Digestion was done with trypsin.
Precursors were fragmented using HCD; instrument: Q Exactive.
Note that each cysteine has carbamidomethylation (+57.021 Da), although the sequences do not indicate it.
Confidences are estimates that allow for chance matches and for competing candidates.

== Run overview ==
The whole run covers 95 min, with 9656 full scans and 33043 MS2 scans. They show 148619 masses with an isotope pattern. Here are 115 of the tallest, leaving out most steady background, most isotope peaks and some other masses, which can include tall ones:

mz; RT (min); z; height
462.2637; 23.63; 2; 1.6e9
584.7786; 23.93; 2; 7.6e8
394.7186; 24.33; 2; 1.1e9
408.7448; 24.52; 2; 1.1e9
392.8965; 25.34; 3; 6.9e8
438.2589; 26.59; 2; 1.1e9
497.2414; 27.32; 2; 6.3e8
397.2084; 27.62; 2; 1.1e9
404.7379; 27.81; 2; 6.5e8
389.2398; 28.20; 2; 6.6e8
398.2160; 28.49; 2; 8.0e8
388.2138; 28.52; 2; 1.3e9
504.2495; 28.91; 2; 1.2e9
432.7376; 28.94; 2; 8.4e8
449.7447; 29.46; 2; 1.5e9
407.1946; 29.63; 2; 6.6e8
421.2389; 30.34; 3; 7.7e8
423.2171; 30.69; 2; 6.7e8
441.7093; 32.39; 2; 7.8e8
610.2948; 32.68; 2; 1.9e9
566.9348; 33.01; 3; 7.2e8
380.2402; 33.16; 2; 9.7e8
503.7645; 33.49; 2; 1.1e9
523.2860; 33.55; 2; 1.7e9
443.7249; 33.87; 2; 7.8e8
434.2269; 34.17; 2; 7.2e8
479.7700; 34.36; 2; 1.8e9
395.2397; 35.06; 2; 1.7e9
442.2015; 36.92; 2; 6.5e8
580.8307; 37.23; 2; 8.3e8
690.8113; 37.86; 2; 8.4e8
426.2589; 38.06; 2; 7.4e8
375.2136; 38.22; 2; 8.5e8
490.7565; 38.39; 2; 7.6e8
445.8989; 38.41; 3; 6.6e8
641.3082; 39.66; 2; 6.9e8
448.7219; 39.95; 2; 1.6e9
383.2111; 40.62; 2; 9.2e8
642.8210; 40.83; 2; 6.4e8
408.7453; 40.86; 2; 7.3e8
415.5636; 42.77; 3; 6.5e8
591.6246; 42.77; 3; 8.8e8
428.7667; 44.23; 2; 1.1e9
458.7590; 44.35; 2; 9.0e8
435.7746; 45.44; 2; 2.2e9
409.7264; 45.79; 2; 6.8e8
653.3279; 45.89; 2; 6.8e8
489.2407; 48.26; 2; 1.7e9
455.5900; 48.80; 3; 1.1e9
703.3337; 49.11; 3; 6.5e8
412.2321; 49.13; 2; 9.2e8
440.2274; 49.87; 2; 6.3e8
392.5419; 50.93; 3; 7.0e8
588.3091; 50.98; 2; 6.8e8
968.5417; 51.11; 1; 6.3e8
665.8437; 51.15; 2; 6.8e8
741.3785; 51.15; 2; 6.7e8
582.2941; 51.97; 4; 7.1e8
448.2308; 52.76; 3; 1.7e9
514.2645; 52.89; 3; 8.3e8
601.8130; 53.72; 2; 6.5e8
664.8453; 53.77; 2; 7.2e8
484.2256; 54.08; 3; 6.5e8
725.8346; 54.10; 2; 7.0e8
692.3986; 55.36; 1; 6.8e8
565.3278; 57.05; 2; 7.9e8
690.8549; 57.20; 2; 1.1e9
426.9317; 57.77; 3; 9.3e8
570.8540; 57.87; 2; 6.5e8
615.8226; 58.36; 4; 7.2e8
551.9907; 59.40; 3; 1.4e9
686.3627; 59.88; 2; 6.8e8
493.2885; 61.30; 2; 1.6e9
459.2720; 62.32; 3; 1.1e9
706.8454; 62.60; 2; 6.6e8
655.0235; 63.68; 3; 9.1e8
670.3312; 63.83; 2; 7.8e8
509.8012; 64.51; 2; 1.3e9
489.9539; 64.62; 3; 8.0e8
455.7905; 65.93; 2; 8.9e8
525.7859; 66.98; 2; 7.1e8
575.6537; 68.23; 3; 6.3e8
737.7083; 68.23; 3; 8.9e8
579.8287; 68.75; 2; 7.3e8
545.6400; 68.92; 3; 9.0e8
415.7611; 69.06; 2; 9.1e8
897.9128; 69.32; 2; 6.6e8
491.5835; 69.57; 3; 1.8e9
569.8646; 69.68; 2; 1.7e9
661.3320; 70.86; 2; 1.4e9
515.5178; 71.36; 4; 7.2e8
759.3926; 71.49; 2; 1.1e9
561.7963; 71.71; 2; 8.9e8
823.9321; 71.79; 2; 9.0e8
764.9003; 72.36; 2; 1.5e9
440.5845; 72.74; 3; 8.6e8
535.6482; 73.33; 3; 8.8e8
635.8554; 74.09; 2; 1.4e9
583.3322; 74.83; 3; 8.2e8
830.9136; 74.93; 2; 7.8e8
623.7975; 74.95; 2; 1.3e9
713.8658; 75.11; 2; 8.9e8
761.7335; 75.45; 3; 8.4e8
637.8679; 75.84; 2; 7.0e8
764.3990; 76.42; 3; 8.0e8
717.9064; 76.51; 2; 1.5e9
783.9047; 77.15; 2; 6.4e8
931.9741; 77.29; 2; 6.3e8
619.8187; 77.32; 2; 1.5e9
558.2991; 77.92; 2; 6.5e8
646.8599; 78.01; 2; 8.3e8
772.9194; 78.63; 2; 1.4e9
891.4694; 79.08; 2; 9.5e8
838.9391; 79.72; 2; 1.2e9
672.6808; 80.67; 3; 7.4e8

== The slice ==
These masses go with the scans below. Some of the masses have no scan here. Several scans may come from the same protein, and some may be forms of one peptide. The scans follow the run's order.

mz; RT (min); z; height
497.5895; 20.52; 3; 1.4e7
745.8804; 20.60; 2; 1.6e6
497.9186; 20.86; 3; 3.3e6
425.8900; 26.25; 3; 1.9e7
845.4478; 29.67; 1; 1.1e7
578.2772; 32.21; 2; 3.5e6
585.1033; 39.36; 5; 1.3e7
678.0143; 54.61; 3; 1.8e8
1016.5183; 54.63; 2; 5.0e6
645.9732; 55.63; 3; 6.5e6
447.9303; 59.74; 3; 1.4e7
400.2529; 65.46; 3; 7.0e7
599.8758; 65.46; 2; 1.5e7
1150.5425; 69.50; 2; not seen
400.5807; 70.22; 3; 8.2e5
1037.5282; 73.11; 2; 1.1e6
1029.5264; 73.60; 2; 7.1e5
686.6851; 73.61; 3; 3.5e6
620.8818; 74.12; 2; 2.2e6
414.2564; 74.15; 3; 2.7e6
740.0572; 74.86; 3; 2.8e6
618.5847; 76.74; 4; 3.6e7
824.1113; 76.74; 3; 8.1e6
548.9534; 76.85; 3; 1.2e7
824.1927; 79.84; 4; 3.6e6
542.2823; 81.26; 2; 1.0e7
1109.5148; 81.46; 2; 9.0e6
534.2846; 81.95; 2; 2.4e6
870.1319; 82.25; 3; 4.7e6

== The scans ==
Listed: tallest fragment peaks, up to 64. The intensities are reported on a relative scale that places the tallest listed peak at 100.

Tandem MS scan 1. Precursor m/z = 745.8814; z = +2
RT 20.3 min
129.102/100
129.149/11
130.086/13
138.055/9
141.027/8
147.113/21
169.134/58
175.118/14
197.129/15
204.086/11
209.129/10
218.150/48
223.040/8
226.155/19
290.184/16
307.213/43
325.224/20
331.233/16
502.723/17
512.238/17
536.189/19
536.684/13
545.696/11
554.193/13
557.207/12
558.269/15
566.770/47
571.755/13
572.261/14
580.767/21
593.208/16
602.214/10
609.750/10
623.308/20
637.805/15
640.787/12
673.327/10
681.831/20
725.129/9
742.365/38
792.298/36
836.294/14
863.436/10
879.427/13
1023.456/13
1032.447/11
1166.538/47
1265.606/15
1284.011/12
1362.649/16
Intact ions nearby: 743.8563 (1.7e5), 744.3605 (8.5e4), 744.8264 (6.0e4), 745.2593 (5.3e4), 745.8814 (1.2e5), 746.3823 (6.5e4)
Ranked matches:
1. KPVSEAHNCHLAK (firm, 99%)
Fragment assignments: y1 = 147.11; y2 = 218.15; y3 = 331.23; y6 = 742.37; y7 = 879.43; y10 = 1166.54; y11 = 1265.61; y12 = 1362.65; y12++ = 681.83; b2 = 226.16; b3 = 325.22; b8 = 863.44; b9++ = 512.24; b10++ = 580.77; y1-H2O = 129.10; y1-NH3 = 130.09; b2-NH3 = 209.13; b3-H2O = 307.21; b10-H2O++ = 571.76; int PV-CO = 169.13; int PV = 197.13; b10-H2O++ isotope = 572.26

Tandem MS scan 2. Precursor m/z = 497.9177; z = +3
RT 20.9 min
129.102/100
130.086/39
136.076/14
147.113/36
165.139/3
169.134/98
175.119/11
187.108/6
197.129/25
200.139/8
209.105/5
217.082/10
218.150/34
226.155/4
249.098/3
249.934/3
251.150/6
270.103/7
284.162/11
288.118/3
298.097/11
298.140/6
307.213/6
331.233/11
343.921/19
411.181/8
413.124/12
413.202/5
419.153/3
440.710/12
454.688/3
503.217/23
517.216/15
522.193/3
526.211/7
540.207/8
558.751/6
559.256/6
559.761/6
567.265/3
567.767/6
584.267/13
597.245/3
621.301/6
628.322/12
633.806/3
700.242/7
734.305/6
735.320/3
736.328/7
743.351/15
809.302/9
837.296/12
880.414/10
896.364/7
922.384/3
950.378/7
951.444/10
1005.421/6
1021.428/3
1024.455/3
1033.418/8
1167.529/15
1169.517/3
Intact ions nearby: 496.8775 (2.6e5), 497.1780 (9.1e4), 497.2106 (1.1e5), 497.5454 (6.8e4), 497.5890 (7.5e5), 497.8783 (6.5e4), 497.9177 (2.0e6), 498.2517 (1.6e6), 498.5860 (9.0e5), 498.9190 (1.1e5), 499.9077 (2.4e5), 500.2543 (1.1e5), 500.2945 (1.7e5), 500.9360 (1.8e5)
Against scan 1, the neutral mass is about 0.98 Da heavier. The peaks in common include scan 1's b2, y1, y2 and y3. Shifted by that mass: that scan's y6 to 743.35, y7 to 880.41, y10 to 1167.53.
Ranked matches:
1. KPVSEAHN(deam)CHLAK (firm, 99%)
Fragment assignments: y1 = 147.11; y2 = 218.15; y3 = 331.23; y5 = 628.32; y6 = 743.35; y7 = 880.41; y7++ = 440.71; y8 = 951.44; y10 = 1167.53; y10++ = 584.27; y11++ = 633.81; b2 = 226.16; b9 = 1024.46; y1-H2O = 129.10; y1-NH3 = 130.09; y2-H2O = 200.14; b3-H2O = 307.21; int PVS = 284.16; int SEA = 288.12; int CHL = 411.18; int HN(deam)C = 413.12; int PVSE = 413.20; int N(deam)CHL = 526.21; int PVSEAH = 621.30

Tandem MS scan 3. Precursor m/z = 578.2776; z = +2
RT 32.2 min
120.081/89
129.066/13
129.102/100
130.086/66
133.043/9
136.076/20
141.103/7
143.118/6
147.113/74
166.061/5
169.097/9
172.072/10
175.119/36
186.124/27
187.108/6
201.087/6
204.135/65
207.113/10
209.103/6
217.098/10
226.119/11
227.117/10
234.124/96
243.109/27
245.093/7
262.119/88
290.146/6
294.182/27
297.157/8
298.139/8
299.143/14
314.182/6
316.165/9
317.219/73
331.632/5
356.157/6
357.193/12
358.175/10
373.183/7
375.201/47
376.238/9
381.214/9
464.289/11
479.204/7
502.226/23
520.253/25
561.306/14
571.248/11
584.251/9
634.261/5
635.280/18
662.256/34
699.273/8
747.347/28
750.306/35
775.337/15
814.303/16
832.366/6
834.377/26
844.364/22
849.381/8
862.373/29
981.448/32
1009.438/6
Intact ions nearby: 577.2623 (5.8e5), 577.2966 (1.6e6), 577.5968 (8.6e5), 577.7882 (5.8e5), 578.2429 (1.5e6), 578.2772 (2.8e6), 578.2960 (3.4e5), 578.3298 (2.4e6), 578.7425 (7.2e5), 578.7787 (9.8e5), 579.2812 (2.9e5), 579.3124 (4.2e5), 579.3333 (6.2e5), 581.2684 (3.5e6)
Ranked matches:
1. SREECLSFK (firm, 99%)
Fragment assignments: y1 = 147.11; y2 = 294.18; y3 = 381.21; b3 = 373.18; b4 = 502.23; b5 = 662.26; b5++ = 331.63; b6 = 775.34; b7 = 862.37; b8 = 1009.44; y1-H2O = 129.10; y1-NH3 = 130.09; b2-NH3 = 227.12; b3-NH3 = 356.16; b7-H2O = 844.36; a5 = 634.26; a6 = 747.35; a7 = 834.38; a8 = 981.45; imm(F) = 120.08; imm(C(cam)) = 133.04

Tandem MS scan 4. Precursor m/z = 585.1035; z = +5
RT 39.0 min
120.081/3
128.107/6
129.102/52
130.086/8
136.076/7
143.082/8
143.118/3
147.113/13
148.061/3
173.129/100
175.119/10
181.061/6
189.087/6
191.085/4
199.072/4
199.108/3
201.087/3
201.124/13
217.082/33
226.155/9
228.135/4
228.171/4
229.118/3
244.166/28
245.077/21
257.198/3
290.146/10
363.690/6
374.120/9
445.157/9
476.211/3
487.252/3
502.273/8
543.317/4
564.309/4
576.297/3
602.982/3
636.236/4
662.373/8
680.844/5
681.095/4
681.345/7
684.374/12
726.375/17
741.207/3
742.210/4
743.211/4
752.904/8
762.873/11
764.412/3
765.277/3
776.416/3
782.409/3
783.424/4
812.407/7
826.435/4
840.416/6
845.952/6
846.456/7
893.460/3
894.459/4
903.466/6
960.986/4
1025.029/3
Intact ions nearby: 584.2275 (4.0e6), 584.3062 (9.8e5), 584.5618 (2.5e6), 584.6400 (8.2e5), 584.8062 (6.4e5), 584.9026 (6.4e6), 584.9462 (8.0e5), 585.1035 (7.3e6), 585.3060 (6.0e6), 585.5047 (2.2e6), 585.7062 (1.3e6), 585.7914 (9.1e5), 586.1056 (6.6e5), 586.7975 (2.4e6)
Ranked matches:
1. SLDEEAVKKDN(deam)SVHWERPQKPTTPK as its M+1 isotope (good, 90%)
Fragment assignments: y1 = 147.11; y2 = 244.17; y5 = 543.32; y11++ = 684.37; y12++ = 752.90; y12+++ = 502.27; y14++ = 845.95; y14+++ = 564.31; y15++ = 903.47; y16++ = 960.99; y17++ = 1025.03; b2 = 201.12; y1-H2O = 129.10; y1-NH3 = 130.09; y2-H2O = 226.16; y15-H2O++ = 894.46; a2 = 173.13; int PT = 199.11; int EA = 201.09; int DE-CO = 217.08; int VK = 228.17; int LD = 229.12; int DE = 245.08; int KK = 257.20; int DEE = 374.12; int DEEA = 445.16; int KKDN(deam) = 487.25; y14++ isotope = 846.46

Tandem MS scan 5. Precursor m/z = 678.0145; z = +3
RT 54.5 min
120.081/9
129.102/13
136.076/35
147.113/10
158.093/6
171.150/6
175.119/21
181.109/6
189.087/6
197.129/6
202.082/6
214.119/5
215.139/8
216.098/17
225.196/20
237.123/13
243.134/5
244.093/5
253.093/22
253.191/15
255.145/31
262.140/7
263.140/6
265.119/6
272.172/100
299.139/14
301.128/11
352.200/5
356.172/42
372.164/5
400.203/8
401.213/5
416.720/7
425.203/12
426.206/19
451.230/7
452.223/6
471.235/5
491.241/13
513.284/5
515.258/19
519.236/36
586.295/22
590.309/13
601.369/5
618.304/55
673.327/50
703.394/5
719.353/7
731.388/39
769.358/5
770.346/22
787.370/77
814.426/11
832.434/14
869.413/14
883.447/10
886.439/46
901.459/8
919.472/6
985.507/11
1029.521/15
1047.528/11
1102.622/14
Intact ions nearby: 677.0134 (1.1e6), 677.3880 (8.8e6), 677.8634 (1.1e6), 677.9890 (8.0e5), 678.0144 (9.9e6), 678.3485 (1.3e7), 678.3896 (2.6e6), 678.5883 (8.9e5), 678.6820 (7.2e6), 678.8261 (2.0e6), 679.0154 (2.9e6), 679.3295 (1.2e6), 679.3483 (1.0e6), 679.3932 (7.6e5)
Ranked matches:
1. FAHYVITSQVVNSANEPR (firm, 99%)
Fragment assignments: y1 = 175.12; y2 = 272.17; y3 = 401.21; y4 = 515.26; y5 = 586.30; y6 = 673.33; y7 = 787.37; y8 = 886.44; y9 = 985.51; b3 = 356.17; b4 = 519.24; b5 = 618.30; b6 = 731.39; b7 = 832.43; b7++ = 416.72; b8 = 919.47; b9 = 1047.53; y1-NH3 = 158.09; y2-NH3 = 255.15; y7-H2O = 769.36; y7-NH3 = 770.35; y8-NH3 = 869.41; b7-H2O = 814.43; b8-H2O = 901.46; b8-H2O++ = 451.23; b9-H2O = 1029.52; a4 = 491.24; a5 = 590.31; a6 = 703.39; int TS = 189.09; int IT-H2O = 197.13; int NS = 202.08; int VN = 214.12; int IT = 215.14; int SQ = 216.10; int NE = 244.09; int YV = 263.14; int HY = 301.13; int AHY = 372.16; int AHYV = 471.24; int HYVI = 513.28; imm(F) = 120.08; imm(Y) = 136.08

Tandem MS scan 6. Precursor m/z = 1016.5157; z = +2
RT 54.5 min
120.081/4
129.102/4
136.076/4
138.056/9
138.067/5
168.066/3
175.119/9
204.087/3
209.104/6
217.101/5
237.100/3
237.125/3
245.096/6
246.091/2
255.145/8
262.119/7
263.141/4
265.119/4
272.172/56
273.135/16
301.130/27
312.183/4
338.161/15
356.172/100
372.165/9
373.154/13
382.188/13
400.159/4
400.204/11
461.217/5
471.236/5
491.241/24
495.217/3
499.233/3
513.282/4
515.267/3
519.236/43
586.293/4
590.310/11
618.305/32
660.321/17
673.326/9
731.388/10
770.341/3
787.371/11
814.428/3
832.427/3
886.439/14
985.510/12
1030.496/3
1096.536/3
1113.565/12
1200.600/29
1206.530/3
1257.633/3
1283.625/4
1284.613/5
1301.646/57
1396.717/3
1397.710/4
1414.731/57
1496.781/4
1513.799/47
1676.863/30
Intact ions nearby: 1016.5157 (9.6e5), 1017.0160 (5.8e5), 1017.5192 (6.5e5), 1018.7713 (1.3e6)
Same neutral mass as scan 5, in a different charge state and at about the same time. Recurring here: that scan's b6, y1, y2, y5, y6, y7, y8 and y9.
Ranked matches:
1. FAHYVITSQVVNSANEPR (firm, 99%)
Fragment assignments: y1 = 175.12; y2 = 272.17; y5 = 586.29; y6 = 673.33; y7 = 787.37; y8 = 886.44; y9 = 985.51; y10 = 1113.57; y11 = 1200.60; y12 = 1301.65; y13 = 1414.73; y14 = 1513.80; y15 = 1676.86; b3 = 356.17; b4 = 519.24; b5 = 618.31; b6 = 731.39; y2-NH3 = 255.15; y7-NH3 = 770.34; y10-NH3 = 1096.54; y12-H2O = 1283.63; y12-NH3 = 1284.61; y13-H2O = 1396.72; y13-NH3 = 1397.71; y14-NH3 = 1496.78; b3-H2O = 338.16; b7-H2O = 814.43; b9-NH3 = 1030.50; a4 = 491.24; a5 = 590.31; int AH = 209.10; int YV = 263.14; int HY-CO = 273.14; int HY = 301.13; int AHY = 372.17; int AHYV = 471.24; int HYVI = 513.28; imm(F) = 120.08; imm(Y) = 136.08

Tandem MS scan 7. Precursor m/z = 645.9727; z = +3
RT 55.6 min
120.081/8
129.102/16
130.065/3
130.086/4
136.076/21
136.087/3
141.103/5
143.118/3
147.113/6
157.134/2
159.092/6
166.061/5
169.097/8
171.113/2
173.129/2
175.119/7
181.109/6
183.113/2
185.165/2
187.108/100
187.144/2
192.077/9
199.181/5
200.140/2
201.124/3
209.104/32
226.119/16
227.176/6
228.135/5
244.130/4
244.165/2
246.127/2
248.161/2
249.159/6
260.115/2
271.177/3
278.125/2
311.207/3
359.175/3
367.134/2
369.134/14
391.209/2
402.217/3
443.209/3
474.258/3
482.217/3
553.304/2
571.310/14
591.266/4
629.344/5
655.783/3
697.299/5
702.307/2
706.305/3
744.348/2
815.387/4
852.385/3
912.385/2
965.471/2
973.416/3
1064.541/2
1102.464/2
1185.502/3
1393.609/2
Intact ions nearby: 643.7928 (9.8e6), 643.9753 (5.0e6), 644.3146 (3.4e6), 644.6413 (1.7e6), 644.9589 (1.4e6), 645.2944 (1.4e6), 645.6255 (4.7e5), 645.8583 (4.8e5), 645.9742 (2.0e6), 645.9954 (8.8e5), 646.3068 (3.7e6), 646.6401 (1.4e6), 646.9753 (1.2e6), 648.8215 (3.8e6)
Ranked matches:
1. AHCIYGLHNDETPAGLPA (firm, 99%)
Fragment assignments: y2 = 187.11; b2 = 209.10; b3 = 369.13; b4 = 482.22; b6 = 702.31; b7 = 815.39; b10++ = 591.27; b11++ = 655.78; b12++ = 706.31; y2-H2O = 169.10; b12-H2O = 1393.61; b12-H2O++ = 697.30; a2 = 181.11; int GL-CO = 143.12; int GL = 171.11; int PAG = 226.12; int HND = 367.13; imm(Y) = 136.08

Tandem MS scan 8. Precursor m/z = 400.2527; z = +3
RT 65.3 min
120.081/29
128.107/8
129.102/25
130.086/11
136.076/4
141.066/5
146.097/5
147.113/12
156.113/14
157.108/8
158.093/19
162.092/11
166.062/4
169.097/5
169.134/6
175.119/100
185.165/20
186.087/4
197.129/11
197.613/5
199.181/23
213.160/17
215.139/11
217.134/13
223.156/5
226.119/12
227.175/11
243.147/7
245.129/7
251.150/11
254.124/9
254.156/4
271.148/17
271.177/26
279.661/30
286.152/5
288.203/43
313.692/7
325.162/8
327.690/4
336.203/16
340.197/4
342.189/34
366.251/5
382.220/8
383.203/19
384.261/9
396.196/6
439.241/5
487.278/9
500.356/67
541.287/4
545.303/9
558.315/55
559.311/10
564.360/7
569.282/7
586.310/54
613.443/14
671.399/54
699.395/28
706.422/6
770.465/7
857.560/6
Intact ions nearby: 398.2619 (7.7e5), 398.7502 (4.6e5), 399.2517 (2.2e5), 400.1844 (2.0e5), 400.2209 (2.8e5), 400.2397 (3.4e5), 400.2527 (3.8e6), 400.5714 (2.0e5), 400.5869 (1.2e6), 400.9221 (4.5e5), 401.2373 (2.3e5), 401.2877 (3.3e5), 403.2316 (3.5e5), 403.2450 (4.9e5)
Ranked matches:
1. ANRPFLVLIR (firm, 99%)
Fragment assignments: y1 = 175.12; y2 = 288.20; y4 = 500.36; y5 = 613.44; y7 = 857.56; y9++ = 564.36; b2 = 186.09; b3 = 342.19; b4 = 439.24; b5 = 586.31; b6 = 699.40; y1-H2O = 157.11; y2-NH3 = 271.18; y3-NH3 = 384.26; b3-NH3 = 325.16; b5-NH3 = 569.28; a2 = 158.09; a5 = 558.32; a6 = 671.40; int LV-CO = 185.17; int LI-CO = 199.18; int LV = 213.16; int PF-CO = 217.13; int LI = 227.18; int PF = 245.13; imm(F) = 120.08

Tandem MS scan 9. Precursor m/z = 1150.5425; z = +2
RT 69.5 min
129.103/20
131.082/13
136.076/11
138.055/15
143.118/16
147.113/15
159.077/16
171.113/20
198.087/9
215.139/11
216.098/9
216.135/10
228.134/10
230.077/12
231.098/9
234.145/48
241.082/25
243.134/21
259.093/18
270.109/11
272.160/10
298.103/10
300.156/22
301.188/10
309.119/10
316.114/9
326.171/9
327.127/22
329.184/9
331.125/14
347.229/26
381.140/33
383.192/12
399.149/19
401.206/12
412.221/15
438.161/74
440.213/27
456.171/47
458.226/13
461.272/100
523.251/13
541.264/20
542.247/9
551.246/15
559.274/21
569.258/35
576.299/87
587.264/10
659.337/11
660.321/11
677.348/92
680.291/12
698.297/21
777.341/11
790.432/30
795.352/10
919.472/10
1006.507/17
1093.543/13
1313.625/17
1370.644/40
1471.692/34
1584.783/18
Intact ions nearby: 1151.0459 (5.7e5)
Ranked matches:
1. EEGTGLELTGYGSSEITN(deam)NLSK (good, 90%)
2. EEGTGLELTGYGSSEITNN(deam)LSK (speculative, 10%)
Fragment assignments (top candidate): y1 = 147.11; y2 = 234.15; y3 = 347.23; y4 = 461.27; y5 = 576.30; y6 = 677.35; y7 = 790.43; y8 = 919.47; y9 = 1006.51; y10 = 1093.54; y12 = 1313.63; y13 = 1370.64; y14 = 1471.69; y15 = 1584.78; b2 = 259.09; b3 = 316.11; b6 = 587.26; y1-H2O = 129.10; y2-H2O = 216.14; y5-NH3 = 559.27; y6-H2O = 659.34; y6-NH3 = 660.32; b2-H2O = 241.08; b3-H2O = 298.10; b4-H2O = 399.15; b5-H2O = 456.17; b6-H2O = 569.26; b7-H2O = 698.30; a2 = 231.10; int GT-CO = 131.08; int GL-CO = 143.12; int GT = 159.08; int GL = 171.11; int GTG-H2O = 198.09; int LT = 215.14; int GTG = 216.10; int NL = 228.13; int N(deam)N = 230.08; int LE = 243.13; int TGL = 272.16; int GLE = 300.16; int GTGL = 329.18; int TN(deam)N = 331.13; int TGLE = 401.21; imm(Y) = 136.08

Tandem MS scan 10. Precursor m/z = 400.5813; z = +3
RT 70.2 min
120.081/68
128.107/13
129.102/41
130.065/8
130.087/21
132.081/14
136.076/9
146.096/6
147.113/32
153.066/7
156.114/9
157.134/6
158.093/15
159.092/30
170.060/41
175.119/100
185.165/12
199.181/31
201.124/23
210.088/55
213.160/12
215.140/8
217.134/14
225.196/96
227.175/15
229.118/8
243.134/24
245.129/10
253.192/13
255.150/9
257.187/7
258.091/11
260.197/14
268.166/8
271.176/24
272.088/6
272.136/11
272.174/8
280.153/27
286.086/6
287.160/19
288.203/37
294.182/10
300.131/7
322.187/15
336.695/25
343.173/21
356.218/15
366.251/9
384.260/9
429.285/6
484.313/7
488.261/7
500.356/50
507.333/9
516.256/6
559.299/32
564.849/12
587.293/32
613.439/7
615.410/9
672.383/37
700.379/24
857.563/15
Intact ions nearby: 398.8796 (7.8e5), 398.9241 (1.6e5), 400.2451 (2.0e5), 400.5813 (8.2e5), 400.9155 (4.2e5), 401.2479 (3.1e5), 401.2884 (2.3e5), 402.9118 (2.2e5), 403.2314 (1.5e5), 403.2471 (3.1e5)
Against scan 8, the neutral mass is about 0.99 Da heavier. The peaks in common include scan 8's y1, y2, y4, y5 and y7. Moved by the same mass, divided by the ion's charge: scan 8's b3 to 343.17, b5 to 587.29, b6 to 700.38, y9++ to 564.85.
Ranked matches:
1. AN(deam)RPFLVLIR (firm, 99%)
Fragment assignments: y1 = 175.12; y2 = 288.20; y4 = 500.36; y5 = 613.44; y7 = 857.56; y7++ = 429.29; y8++ = 507.33; y9++ = 564.85; b3 = 343.17; b5 = 587.29; b6 = 700.38; y1-NH3 = 158.09; y2-NH3 = 271.18; y3-NH3 = 384.26; a5 = 559.30; a6 = 672.38; int N(deam)RPF = 516.26; imm(F) = 120.08

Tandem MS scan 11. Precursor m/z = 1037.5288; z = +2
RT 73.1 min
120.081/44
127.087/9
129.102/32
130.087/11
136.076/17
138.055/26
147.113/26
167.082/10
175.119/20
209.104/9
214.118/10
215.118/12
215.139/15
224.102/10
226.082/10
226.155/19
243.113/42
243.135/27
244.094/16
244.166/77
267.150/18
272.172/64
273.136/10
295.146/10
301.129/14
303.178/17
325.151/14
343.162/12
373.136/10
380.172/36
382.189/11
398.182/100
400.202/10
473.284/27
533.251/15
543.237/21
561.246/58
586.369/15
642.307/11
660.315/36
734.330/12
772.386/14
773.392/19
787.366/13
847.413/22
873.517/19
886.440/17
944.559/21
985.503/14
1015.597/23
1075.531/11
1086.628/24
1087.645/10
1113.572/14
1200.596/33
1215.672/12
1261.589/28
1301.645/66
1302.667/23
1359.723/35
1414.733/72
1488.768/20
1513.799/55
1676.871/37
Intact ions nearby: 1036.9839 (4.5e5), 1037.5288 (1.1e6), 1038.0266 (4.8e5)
Compared with scan 5, the neutral mass is about 42.02 Da heavier. Recurring here: scan 5's y1, y2, y7, y8 and y9. Shifted by that mass: that scan's b3 to 398.18, b4 to 561.25, b5 to 660.32, b6 to 773.39.
Ranked matches:
1. (ac)-FAHYVITSQVVNSANEPR (fair, 70%)
Fragment assignments: y1 = 175.12; y2 = 272.17; y7 = 787.37; y8 = 886.44; y9 = 985.50; y10 = 1113.57; y11 = 1200.60; y12 = 1301.65; y13 = 1414.73; y14 = 1513.80; y15 = 1676.87; b3 = 398.18; b4 = 561.25; b5 = 660.32; b6 = 773.39; b2-H2O = 243.11; b3-H2O = 380.17; b4-H2O = 543.24; b5-H2O = 642.31; a4 = 533.25; int AH = 209.10; int VN = 214.12; int IT = 215.14; int NE-H2O = 226.08; int NE = 244.09; int HY-CO = 273.14; int HY = 301.13; imm(F) = 120.08; imm(Y) = 136.08

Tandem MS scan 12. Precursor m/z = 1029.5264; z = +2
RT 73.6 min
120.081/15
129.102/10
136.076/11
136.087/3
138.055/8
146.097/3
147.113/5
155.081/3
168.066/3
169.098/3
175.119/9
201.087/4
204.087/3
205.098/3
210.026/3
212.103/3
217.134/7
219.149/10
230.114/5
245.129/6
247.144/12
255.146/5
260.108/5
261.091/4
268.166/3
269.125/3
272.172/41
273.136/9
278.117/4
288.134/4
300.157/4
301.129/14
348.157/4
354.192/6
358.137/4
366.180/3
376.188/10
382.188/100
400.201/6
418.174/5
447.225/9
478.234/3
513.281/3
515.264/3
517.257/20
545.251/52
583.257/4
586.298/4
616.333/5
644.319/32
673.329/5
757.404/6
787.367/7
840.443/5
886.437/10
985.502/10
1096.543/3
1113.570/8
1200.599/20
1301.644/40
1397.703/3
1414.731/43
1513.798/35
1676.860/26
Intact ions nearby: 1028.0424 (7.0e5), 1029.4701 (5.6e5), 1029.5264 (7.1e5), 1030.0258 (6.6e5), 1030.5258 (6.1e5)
Relative to scan 5, the neutral mass is about 26.02 Da heavier. Shared peaks include scan 5's y1, y2, y5, y6, y7, y8 and y9. Shifted by that mass: scan 5's b3 to 382.19, b4 to 545.25, b5 to 644.32, b6 to 757.40.
Ranked matches:
1. (+26)-FAHYVITSQVVNSANEPR (good, 90%)
Fragment assignments: y1 = 175.12; y2 = 272.17; y5 = 586.30; y6 = 673.33; y7 = 787.37; y8 = 886.44; y9 = 985.50; y10 = 1113.57; y11 = 1200.60; y12 = 1301.64; y13 = 1414.73; y14 = 1513.80; y15 = 1676.86; b2 = 245.13; b3 = 382.19; b4 = 545.25; b5 = 644.32; b6 = 757.40; y2-NH3 = 255.15; y10-NH3 = 1096.54; y13-NH3 = 1397.70; b7-H2O = 840.44; a1 = 146.10; a2 = 217.13; a3 = 354.19; a4 = 517.26; int HY-CO = 273.14; int HY = 301.13; int HYV = 400.20; int HYVI = 513.28; imm(F) = 120.08; imm(Y) = 136.08

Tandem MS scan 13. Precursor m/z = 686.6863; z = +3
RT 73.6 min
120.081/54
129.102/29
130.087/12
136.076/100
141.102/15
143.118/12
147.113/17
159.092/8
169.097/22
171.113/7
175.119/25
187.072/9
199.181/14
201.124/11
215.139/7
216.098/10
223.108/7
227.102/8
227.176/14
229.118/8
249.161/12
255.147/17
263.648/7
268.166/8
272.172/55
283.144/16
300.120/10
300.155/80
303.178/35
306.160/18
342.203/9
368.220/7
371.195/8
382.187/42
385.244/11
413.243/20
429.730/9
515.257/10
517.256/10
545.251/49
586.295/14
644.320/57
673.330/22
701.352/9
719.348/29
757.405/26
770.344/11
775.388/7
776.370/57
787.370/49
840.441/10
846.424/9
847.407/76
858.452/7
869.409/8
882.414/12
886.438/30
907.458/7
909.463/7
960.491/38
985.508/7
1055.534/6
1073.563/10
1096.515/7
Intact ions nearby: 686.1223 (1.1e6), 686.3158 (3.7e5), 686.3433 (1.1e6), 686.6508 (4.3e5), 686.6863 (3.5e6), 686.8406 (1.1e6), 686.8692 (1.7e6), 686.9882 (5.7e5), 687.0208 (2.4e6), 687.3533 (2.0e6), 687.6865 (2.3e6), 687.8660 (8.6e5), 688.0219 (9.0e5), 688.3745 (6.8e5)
The same neutral mass as scan 12, at another charge and at about the same time. Recurring here: that scan's b6, y1, y2, y5, y6, y7, y8 and y9.
Ranked matches:
1. (+26)-FAHYVITSQVVNSANEPR (good, 90%)
Fragment assignments: y1 = 175.12; y2 = 272.17; y4 = 515.26; y5 = 586.30; y6 = 673.33; y7 = 787.37; y8 = 886.44; y9 = 985.51; y16++ = 907.46; b3 = 382.19; b4 = 545.25; b5 = 644.32; b6 = 757.41; b7 = 858.45; b7++ = 429.73; y2-NH3 = 255.15; y7-NH3 = 770.34; y8-NH3 = 869.41; b7-H2O = 840.44; b9-H2O = 1055.53; a4 = 517.26; int IT = 215.14; int SQ = 216.10; int EP = 227.10; imm(F) = 120.08; imm(Y) = 136.08

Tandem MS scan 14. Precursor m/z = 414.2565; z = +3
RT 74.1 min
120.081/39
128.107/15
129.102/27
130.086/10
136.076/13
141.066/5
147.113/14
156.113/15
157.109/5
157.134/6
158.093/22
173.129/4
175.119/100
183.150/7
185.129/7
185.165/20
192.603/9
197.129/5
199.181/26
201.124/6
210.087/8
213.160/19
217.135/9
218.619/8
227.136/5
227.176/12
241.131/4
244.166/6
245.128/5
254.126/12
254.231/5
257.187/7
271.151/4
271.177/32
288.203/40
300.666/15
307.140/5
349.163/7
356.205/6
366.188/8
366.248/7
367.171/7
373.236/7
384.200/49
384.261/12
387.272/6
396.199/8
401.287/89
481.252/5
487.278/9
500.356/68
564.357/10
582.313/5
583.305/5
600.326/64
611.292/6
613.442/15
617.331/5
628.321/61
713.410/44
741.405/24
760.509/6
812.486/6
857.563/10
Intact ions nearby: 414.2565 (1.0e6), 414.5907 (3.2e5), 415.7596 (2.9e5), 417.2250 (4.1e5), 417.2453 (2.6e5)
Against scan 8, the neutral mass is about 42.01 Da heavier. The peaks in common include that scan's y1, y2, y4, y5, y7 and y9++. Moved by the same mass: that scan's b3 to 384.20, b4 to 481.25, b5 to 628.32, b6 to 741.41.
Ranked matches:
1. (ac)-ANRPFLVLIR (good, 90%)
Fragment assignments: y1 = 175.12; y2 = 288.20; y3 = 401.29; y4 = 500.36; y5 = 613.44; y6 = 760.51; y7 = 857.56; y9++ = 564.36; b3 = 384.20; b3++ = 192.60; b4 = 481.25; b4++ = 241.13; b5 = 628.32; b6 = 741.41; y1-H2O = 157.11; y1-NH3 = 158.09; y2-NH3 = 271.18; y3-NH3 = 384.26; b2-H2O = 210.09; b3-H2O = 366.19; b3-NH3 = 367.17; b5-NH3 = 611.29; a3 = 356.21; a5 = 600.33; a6 = 713.41; int LV-CO = 185.17; int LI-CO = 199.18; int LV = 213.16; int PF-CO = 217.14; int LI = 227.18; int PF = 245.13; int NR = 271.15; imm(F) = 120.08

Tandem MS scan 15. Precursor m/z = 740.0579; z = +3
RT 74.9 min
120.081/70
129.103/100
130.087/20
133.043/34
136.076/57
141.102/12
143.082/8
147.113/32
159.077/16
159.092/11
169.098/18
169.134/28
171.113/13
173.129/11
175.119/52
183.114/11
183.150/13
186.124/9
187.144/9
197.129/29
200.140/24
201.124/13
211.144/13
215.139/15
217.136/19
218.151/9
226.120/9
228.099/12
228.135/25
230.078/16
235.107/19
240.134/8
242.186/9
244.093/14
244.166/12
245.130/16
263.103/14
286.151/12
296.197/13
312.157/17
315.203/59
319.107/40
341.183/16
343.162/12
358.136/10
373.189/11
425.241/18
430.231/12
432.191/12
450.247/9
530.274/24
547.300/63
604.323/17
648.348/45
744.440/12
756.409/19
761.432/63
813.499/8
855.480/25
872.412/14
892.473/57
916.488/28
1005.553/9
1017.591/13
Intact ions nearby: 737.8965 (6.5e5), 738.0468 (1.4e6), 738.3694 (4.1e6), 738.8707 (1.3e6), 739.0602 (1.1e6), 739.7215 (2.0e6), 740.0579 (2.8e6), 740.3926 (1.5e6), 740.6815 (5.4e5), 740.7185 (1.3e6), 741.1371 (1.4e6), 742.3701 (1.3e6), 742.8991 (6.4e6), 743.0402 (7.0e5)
Ranked matches:
1. TGCLKPVVQDNLMLTPFQR as its M+1 isotope (firm, 98%)
Fragment assignments: y1 = 175.12; y3 = 450.25; y4 = 547.30; y5 = 648.35; y6 = 761.43; y7 = 892.47; y8 = 1005.55; b2 = 159.08; b3 = 319.11; b4 = 432.19; b7 = 756.41; b8 = 855.48; y2-NH3 = 286.15; y4-NH3 = 530.27; int PVV = 296.20; int VQD = 343.16; int QDN = 358.14; int PFQ = 373.19; imm(F) = 120.08; imm(C(cam)) = 133.04

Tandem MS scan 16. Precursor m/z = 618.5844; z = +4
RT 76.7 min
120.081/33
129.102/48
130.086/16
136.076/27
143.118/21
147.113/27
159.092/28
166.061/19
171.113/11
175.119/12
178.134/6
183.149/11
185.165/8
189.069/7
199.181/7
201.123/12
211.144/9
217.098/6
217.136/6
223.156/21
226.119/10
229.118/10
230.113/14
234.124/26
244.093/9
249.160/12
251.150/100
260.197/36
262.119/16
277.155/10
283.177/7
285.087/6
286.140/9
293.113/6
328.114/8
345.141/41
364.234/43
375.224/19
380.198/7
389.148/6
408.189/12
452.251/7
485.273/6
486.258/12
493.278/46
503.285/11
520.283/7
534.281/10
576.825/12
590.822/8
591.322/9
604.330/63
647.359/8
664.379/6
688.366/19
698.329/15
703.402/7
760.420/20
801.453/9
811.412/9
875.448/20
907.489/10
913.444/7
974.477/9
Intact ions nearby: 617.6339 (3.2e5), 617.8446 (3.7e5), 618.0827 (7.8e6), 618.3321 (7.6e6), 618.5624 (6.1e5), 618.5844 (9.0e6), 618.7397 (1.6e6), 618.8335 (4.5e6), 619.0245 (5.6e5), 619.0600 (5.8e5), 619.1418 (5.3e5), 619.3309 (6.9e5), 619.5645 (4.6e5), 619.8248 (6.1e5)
Ranked matches:
1. LHLEPGKEYLIMGLDGVTQDLK as its M+2 isotope (firm, 99%)
Fragment assignments: y1 = 147.11; y2 = 260.20; y3 = 375.22; y4 = 503.29; y5 = 604.33; y6 = 703.40; y7 = 760.42; y8 = 875.45; b2 = 251.15; b3 = 364.23; b4 = 493.28; b9++ = 534.28; b10++ = 590.82; y1-H2O = 129.10; y1-NH3 = 130.09; y4-H2O = 485.27; y4-NH3 = 486.26; a2 = 223.16; int GL-CO = 143.12; int GL = 171.11; int MG = 189.07; int VT = 201.12; int LD = 229.12; int TQ = 230.11; int QD = 244.09; int YL-CO = 249.16; int YL = 277.16; int PGK = 283.18; int GLD = 286.14; int EY = 293.11; int TQD = 345.14; int PGKEYL = 688.37; imm(Y) = 136.08; b10++ isotope = 591.32

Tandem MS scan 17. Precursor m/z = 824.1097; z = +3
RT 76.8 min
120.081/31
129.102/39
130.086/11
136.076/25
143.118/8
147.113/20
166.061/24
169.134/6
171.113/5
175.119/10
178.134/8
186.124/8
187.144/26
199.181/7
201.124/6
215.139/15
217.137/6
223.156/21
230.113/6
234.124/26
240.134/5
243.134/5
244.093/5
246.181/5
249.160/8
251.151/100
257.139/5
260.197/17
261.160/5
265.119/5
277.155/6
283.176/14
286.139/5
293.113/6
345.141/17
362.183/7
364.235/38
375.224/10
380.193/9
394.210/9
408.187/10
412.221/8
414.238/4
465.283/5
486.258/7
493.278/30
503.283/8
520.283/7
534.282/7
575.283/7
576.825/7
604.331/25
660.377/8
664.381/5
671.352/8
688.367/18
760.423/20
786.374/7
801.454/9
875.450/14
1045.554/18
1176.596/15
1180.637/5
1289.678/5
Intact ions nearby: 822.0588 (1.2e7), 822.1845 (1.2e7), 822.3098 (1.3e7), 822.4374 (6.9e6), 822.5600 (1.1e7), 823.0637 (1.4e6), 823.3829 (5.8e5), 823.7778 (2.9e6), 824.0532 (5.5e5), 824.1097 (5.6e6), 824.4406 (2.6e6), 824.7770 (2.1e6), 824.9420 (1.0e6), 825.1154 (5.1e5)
Ranked matches:
1. LHLEPGKEYLIMGLDGVTQDLK as its M+1 isotope (firm, 99%)
Fragment assignments: y1 = 147.11; y2 = 260.20; y3 = 375.22; y4 = 503.28; y5 = 604.33; y7 = 760.42; y8 = 875.45; y10 = 1045.55; y11 = 1176.60; y12 = 1289.68; b2 = 251.15; b3 = 364.24; b4 = 493.28; b9++ = 534.28; b10 = 1180.64; y1-H2O = 129.10; y1-NH3 = 130.09; y4-NH3 = 486.26; a2 = 223.16; a4 = 465.28; int GL-CO = 143.12; int GL = 171.11; int GK = 186.12; int VT = 201.12; int LE-CO = 215.14; int TQ = 230.11; int LE = 243.13; int QD = 244.09; int YL-CO = 249.16; int EY-CO = 265.12; int YL = 277.16; int PGK = 283.18; int GLD = 286.14; int EY = 293.11; int TQD = 345.14; int HLE-H2O = 362.18; int HLE = 380.19; int EPGK = 412.22; int PGKEY = 575.28; int PGKEYL = 688.37; imm(Y) = 136.08

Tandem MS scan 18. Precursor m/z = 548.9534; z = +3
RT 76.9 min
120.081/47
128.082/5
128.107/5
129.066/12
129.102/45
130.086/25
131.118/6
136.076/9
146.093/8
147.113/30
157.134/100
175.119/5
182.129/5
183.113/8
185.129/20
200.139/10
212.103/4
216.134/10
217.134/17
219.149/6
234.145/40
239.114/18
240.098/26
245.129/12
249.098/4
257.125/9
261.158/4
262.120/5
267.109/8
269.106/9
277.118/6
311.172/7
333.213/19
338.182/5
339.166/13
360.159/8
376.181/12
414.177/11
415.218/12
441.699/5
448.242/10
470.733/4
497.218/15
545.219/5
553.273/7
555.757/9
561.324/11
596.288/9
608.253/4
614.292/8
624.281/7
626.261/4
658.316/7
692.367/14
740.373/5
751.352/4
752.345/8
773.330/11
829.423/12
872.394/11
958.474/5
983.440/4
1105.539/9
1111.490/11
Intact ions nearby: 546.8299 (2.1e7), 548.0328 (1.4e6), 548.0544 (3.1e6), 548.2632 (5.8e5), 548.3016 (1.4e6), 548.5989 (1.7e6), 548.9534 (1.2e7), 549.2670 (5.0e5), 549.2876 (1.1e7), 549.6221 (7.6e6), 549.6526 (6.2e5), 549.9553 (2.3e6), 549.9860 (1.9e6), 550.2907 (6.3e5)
Ranked matches:
1. ALQQVFEHMLDVSK (firm, 99%)
Fragment assignments: y1 = 147.11; y2 = 234.15; y3 = 333.21; y4 = 448.24; y5 = 561.32; y6 = 692.37; y7 = 829.42; y7++ = 415.22; y8 = 958.47; y9 = 1105.54; y9++ = 553.27; b2 = 185.13; y1-H2O = 129.10; y1-NH3 = 130.09; y2-H2O = 216.13; y8-H2O++ = 470.73; y11-NH3++ = 658.32; a2 = 157.13; int EH-CO = 239.11; int EH-H2O = 249.10; int QQ = 257.13; int EH = 267.11; int HM = 269.11; int FE = 277.12; int MLD = 360.16; int FEH = 414.18; int HMLD = 497.22; int FEHM = 545.22; imm(F) = 120.08

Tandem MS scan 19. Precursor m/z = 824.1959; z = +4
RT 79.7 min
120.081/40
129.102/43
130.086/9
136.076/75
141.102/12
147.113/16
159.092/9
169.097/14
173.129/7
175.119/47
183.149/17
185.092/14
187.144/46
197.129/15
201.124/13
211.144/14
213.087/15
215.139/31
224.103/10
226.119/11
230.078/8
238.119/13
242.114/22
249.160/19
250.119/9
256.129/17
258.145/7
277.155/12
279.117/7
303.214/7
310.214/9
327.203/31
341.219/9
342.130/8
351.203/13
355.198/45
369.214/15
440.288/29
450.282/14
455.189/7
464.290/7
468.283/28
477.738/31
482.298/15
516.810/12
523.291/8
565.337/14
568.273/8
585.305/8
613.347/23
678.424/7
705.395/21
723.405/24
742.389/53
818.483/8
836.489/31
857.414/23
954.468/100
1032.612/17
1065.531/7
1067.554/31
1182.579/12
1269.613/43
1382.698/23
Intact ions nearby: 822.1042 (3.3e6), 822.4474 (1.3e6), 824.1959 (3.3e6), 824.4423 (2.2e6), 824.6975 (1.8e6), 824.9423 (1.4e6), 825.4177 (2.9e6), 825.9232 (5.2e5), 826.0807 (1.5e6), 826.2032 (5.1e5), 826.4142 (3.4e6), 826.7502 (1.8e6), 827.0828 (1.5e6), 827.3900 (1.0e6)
Ranked matches:
1. LPSGLPASLLTLYLDNNKISDIPDEYFKR as its M+1 isotope (firm, 99%)
Fragment assignments: y1 = 175.12; y2 = 303.21; y3 = 450.28; y4 = 613.35; y5 = 742.39; y6 = 857.41; y7 = 954.47; y7++ = 477.74; y8 = 1067.55; y9 = 1182.58; y10 = 1269.61; y11 = 1382.70; y17++ = 1065.53; b2 = 211.14; b4 = 355.20; b5 = 468.28; b6 = 565.34; b8 = 723.41; b9 = 836.49; b8-H2O = 705.40; b9-H2O = 818.48; b11-H2O = 1032.61; a2 = 183.15; a4 = 327.20; a5 = 440.29; int PA-CO = 141.10; int PA = 169.10; int SL-CO = 173.13; int PS = 185.09; int LT-CO = 187.14; int LT-H2O = 197.13; int SL = 201.12; int PD = 213.09; int LT = 215.14; int PSG-H2O = 224.10; int DN = 230.08; int PAS-H2O = 238.12; int PSG = 242.11; int LY-CO = 249.16; int PAS = 256.13; int SGL = 258.15; int LY = 277.16; int PDE = 342.13; int LPAS = 369.21; int PASLL = 482.30; int PSGLPA = 523.29; int EYFK = 568.27; imm(F) = 120.08; imm(Y) = 136.08

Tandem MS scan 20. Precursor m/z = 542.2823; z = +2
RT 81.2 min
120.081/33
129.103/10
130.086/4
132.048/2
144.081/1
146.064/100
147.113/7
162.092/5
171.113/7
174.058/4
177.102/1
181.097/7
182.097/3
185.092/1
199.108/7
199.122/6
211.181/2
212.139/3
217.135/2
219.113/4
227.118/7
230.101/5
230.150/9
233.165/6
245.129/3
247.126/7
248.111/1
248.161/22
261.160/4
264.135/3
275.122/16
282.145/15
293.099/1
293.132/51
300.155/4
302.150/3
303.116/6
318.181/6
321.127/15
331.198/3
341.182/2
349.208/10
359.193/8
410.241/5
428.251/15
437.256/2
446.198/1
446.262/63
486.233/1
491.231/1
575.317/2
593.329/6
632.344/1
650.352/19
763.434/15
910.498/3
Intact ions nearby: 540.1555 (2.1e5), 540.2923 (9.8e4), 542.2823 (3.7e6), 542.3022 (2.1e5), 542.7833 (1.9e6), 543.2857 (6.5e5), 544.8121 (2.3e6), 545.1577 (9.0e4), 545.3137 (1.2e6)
Ranked matches:
1. (+26)-M(ox)FLGFPTTK (good, 90%)
Fragment assignments: y1 = 147.11; y2 = 248.16; y3 = 349.21; y4 = 446.26; y5 = 593.33; y6 = 650.35; y7 = 763.43; y8 = 910.50; b1 = 174.06; b2 = 321.13; b4 = 491.23; y1-H2O = 129.10; y1-NH3 = 130.09; y2-H2O = 230.15; y3-H2O = 331.20; y4-H2O = 428.25; y5-H2O = 575.32; y6-H2O = 632.34; b2-H2O = 303.12; a1 = 146.06; a2 = 293.13; int LG = 171.11; int PT-H2O = 181.10; int PT = 199.11; int FP-CO = 217.14; int FL-CO = 233.17; int FP = 245.13; int FL = 261.16; int PTT-H2O = 282.15; int PTT = 300.16; int GFP = 302.15; int FLG = 318.18; imm(F) = 120.08

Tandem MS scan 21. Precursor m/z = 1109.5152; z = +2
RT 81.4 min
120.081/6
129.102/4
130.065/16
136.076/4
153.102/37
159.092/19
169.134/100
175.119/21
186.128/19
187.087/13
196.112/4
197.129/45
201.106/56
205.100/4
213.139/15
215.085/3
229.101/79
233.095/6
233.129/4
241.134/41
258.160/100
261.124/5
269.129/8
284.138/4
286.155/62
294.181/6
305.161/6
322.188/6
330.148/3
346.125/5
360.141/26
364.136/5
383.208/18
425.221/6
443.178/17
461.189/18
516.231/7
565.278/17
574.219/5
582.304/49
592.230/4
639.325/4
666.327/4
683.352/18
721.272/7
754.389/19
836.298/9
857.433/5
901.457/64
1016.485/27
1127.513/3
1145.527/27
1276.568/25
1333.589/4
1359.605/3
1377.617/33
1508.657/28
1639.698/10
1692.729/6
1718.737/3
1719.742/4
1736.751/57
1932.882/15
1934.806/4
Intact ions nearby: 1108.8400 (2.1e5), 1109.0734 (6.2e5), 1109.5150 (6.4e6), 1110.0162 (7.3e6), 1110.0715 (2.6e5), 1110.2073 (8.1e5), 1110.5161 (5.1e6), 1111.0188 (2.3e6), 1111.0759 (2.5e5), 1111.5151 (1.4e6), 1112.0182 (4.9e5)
Ranked matches:
1. WVPVPMMTMEDFATPYFR (firm, 99%)
Fragment assignments: y1 = 175.12; y2 = 322.19; y4 = 582.30; y5 = 683.35; y6 = 754.39; y7 = 901.46; y8 = 1016.49; y9 = 1145.53; y10 = 1276.57; y11 = 1377.62; y12 = 1508.66; y13 = 1639.70; y14 = 1736.75; y16 = 1932.88; b2 = 286.16; b3 = 383.21; y2-NH3 = 305.16; y4-NH3 = 565.28; y5-NH3 = 666.33; y9-H2O = 1127.51; y11-H2O = 1359.61; y14-H2O = 1718.74; a2 = 258.16; int VP-CO = 169.13; int VP = 197.13; int PM-CO = 201.11; int MT-CO = 205.10; int MT-H2O = 215.09; int PM = 229.10; int MT = 233.10; int PY-CO = 233.13; int PY = 261.12; int PVP = 294.18; int MMT-H2O = 346.13; int PMM = 360.14; int MMT = 364.14; int PVPM = 425.22; int PMMT = 461.19; int PMMTM = 592.23; int PMMTME = 721.27; imm(F) = 120.08; imm(Y) = 136.08; imm(W) = 159.09; y14-H2O isotope = 1719.74

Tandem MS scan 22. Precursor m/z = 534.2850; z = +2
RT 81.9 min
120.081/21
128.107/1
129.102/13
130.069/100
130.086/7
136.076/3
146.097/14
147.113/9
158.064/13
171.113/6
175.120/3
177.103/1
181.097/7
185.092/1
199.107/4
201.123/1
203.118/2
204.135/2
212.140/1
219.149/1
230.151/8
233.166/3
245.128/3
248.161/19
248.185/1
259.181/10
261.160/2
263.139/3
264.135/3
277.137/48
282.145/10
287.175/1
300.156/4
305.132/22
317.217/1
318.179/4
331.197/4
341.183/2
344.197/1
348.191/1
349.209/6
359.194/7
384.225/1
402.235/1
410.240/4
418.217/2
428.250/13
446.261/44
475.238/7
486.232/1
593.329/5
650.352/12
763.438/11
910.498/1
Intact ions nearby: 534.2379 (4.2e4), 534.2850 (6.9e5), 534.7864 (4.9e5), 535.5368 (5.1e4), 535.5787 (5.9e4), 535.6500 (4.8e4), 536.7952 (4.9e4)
Against scan 20, this peptide measures about 15.99 Da lighter. The peaks in common include that scan's y1, y2, y3, y4, y5, y6, y7 and y8. Shifted by that mass: that scan's b1 to 158.06, b2 to 305.13, b4 to 475.24.
Ranked matches:
1. (+26)-MFLGFPTTK (good, 90%)
Fragment assignments: y1 = 147.11; y2 = 248.16; y3 = 349.21; y4 = 446.26; y5 = 593.33; y6 = 650.35; y7 = 763.44; y8 = 910.50; b1 = 158.06; b2 = 305.13; b3 = 418.22; b4 = 475.24; y1-H2O = 129.10; y1-NH3 = 130.09; y2-H2O = 230.15; y3-H2O = 331.20; y4-H2O = 428.25; a1 = 130.07; a2 = 277.14; int LG = 171.11; int PT-H2O = 181.10; int PT = 199.11; int FL-CO = 233.17; int FP = 245.13; int FL = 261.16; int PTT-H2O = 282.15; int PTT = 300.16; int FLG = 318.18; imm(F) = 120.08

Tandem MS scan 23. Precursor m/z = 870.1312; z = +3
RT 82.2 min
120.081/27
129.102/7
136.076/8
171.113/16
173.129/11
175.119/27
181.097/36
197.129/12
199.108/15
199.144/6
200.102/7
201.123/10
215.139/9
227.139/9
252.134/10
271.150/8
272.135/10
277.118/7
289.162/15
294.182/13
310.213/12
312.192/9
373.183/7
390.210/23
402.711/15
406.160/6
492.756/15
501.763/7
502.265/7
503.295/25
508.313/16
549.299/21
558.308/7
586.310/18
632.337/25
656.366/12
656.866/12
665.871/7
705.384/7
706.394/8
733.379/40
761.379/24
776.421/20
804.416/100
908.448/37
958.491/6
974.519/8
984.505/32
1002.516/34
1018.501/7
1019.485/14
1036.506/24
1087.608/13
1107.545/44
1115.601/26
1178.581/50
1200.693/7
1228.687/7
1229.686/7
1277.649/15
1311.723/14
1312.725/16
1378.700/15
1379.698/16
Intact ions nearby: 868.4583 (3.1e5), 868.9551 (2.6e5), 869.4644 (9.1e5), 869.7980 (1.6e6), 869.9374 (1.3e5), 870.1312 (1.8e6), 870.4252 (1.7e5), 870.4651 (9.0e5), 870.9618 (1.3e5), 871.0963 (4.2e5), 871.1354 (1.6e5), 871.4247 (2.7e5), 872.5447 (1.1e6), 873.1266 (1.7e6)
Ranked matches:
1. RNPFAFAPTLLTVAAQFEELTNR as its M+2 isotope (firm, 99%)
Fragment assignments: y1 = 175.12; y2 = 289.16; y3 = 390.21; y4 = 503.30; y5 = 632.34; y6 = 761.38; y7 = 908.45; y8 = 1036.51; y9 = 1107.55; y10 = 1178.58; y11 = 1277.65; y12 = 1378.70; b2 = 271.15; b5 = 586.31; b6 = 733.38; b7 = 804.42; b7++ = 402.71; b9 = 1002.52; b9++ = 501.76; b10 = 1115.60; b10++ = 558.31; b11 = 1228.69; y2-NH3 = 272.14; y3-NH3 = 373.18; y8-H2O = 1018.50; y8-NH3 = 1019.49; b9-H2O = 984.51; b9-H2O++ = 492.76; b10-H2O++ = 549.30; b12-H2O = 1311.72; b12-H2O++ = 656.37; b13-NH3++ = 706.39; a6 = 705.38; a7 = 776.42; a9 = 974.52; a10 = 1087.61; a11 = 1200.69; int VA = 171.11; int TV-CO = 173.13; int PT-H2O = 181.10; int TL-H2O = 197.13; int PT = 199.11; int AQ = 200.10; int TV = 201.12; int TL = 215.14; int FE = 277.12; int PTL-H2O = 294.18; int PTL = 312.19; int FEE = 406.16; imm(F) = 120.08; b9++ isotope = 502.27; b12-H2O++ isotope = 656.87; b11 isotope = 1229.69; b12-H2O isotope = 1312.73; y12 isotope = 1379.70

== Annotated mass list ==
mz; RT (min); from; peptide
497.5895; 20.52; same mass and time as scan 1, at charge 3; KPVSEAHNCHLAK
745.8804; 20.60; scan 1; KPVSEAHNCHLAK
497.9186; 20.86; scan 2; KPVSEAHN(deam)CHLAK
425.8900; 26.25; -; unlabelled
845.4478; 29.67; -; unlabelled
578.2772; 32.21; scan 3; SREECLSFK
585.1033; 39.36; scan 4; SLDEEAVKKDN(deam)SVHWERPQKPTTPK as its M+1 isotope
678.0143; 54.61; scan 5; FAHYVITSQVVNSANEPR
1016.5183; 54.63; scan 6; FAHYVITSQVVNSANEPR
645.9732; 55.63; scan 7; AHCIYGLHNDETPAGLPA
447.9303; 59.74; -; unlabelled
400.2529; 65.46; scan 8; ANRPFLVLIR
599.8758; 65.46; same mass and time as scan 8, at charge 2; ANRPFLVLIR
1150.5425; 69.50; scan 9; EEGTGLELTGYGSSEITN(deam)NLSK (site uncertain)
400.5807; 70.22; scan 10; AN(deam)RPFLVLIR
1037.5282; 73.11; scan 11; (ac)-FAHYVITSQVVNSANEPR (uncertain)
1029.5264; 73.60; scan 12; (+26)-FAHYVITSQVVNSANEPR
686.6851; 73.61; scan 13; (+26)-FAHYVITSQVVNSANEPR
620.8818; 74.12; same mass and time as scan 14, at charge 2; (ac)-ANRPFLVLIR
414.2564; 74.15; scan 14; (ac)-ANRPFLVLIR
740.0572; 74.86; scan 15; TGCLKPVVQDNLMLTPFQR as its M+1 isotope
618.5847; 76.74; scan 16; LHLEPGKEYLIMGLDGVTQDLK as its M+2 isotope
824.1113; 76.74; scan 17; LHLEPGKEYLIMGLDGVTQDLK as its M+1 isotope
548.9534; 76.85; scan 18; ALQQVFEHMLDVSK
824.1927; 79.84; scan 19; LPSGLPASLLTLYLDNNKISDIPDEYFKR as its M+1 isotope
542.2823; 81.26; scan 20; (+26)-M(ox)FLGFPTTK
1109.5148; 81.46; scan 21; WVPVPMMTMEDFATPYFR
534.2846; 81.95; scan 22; (+26)-MFLGFPTTK
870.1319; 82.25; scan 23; RNPFAFAPTLLTVAAQFEELTNR as its M+2 isotope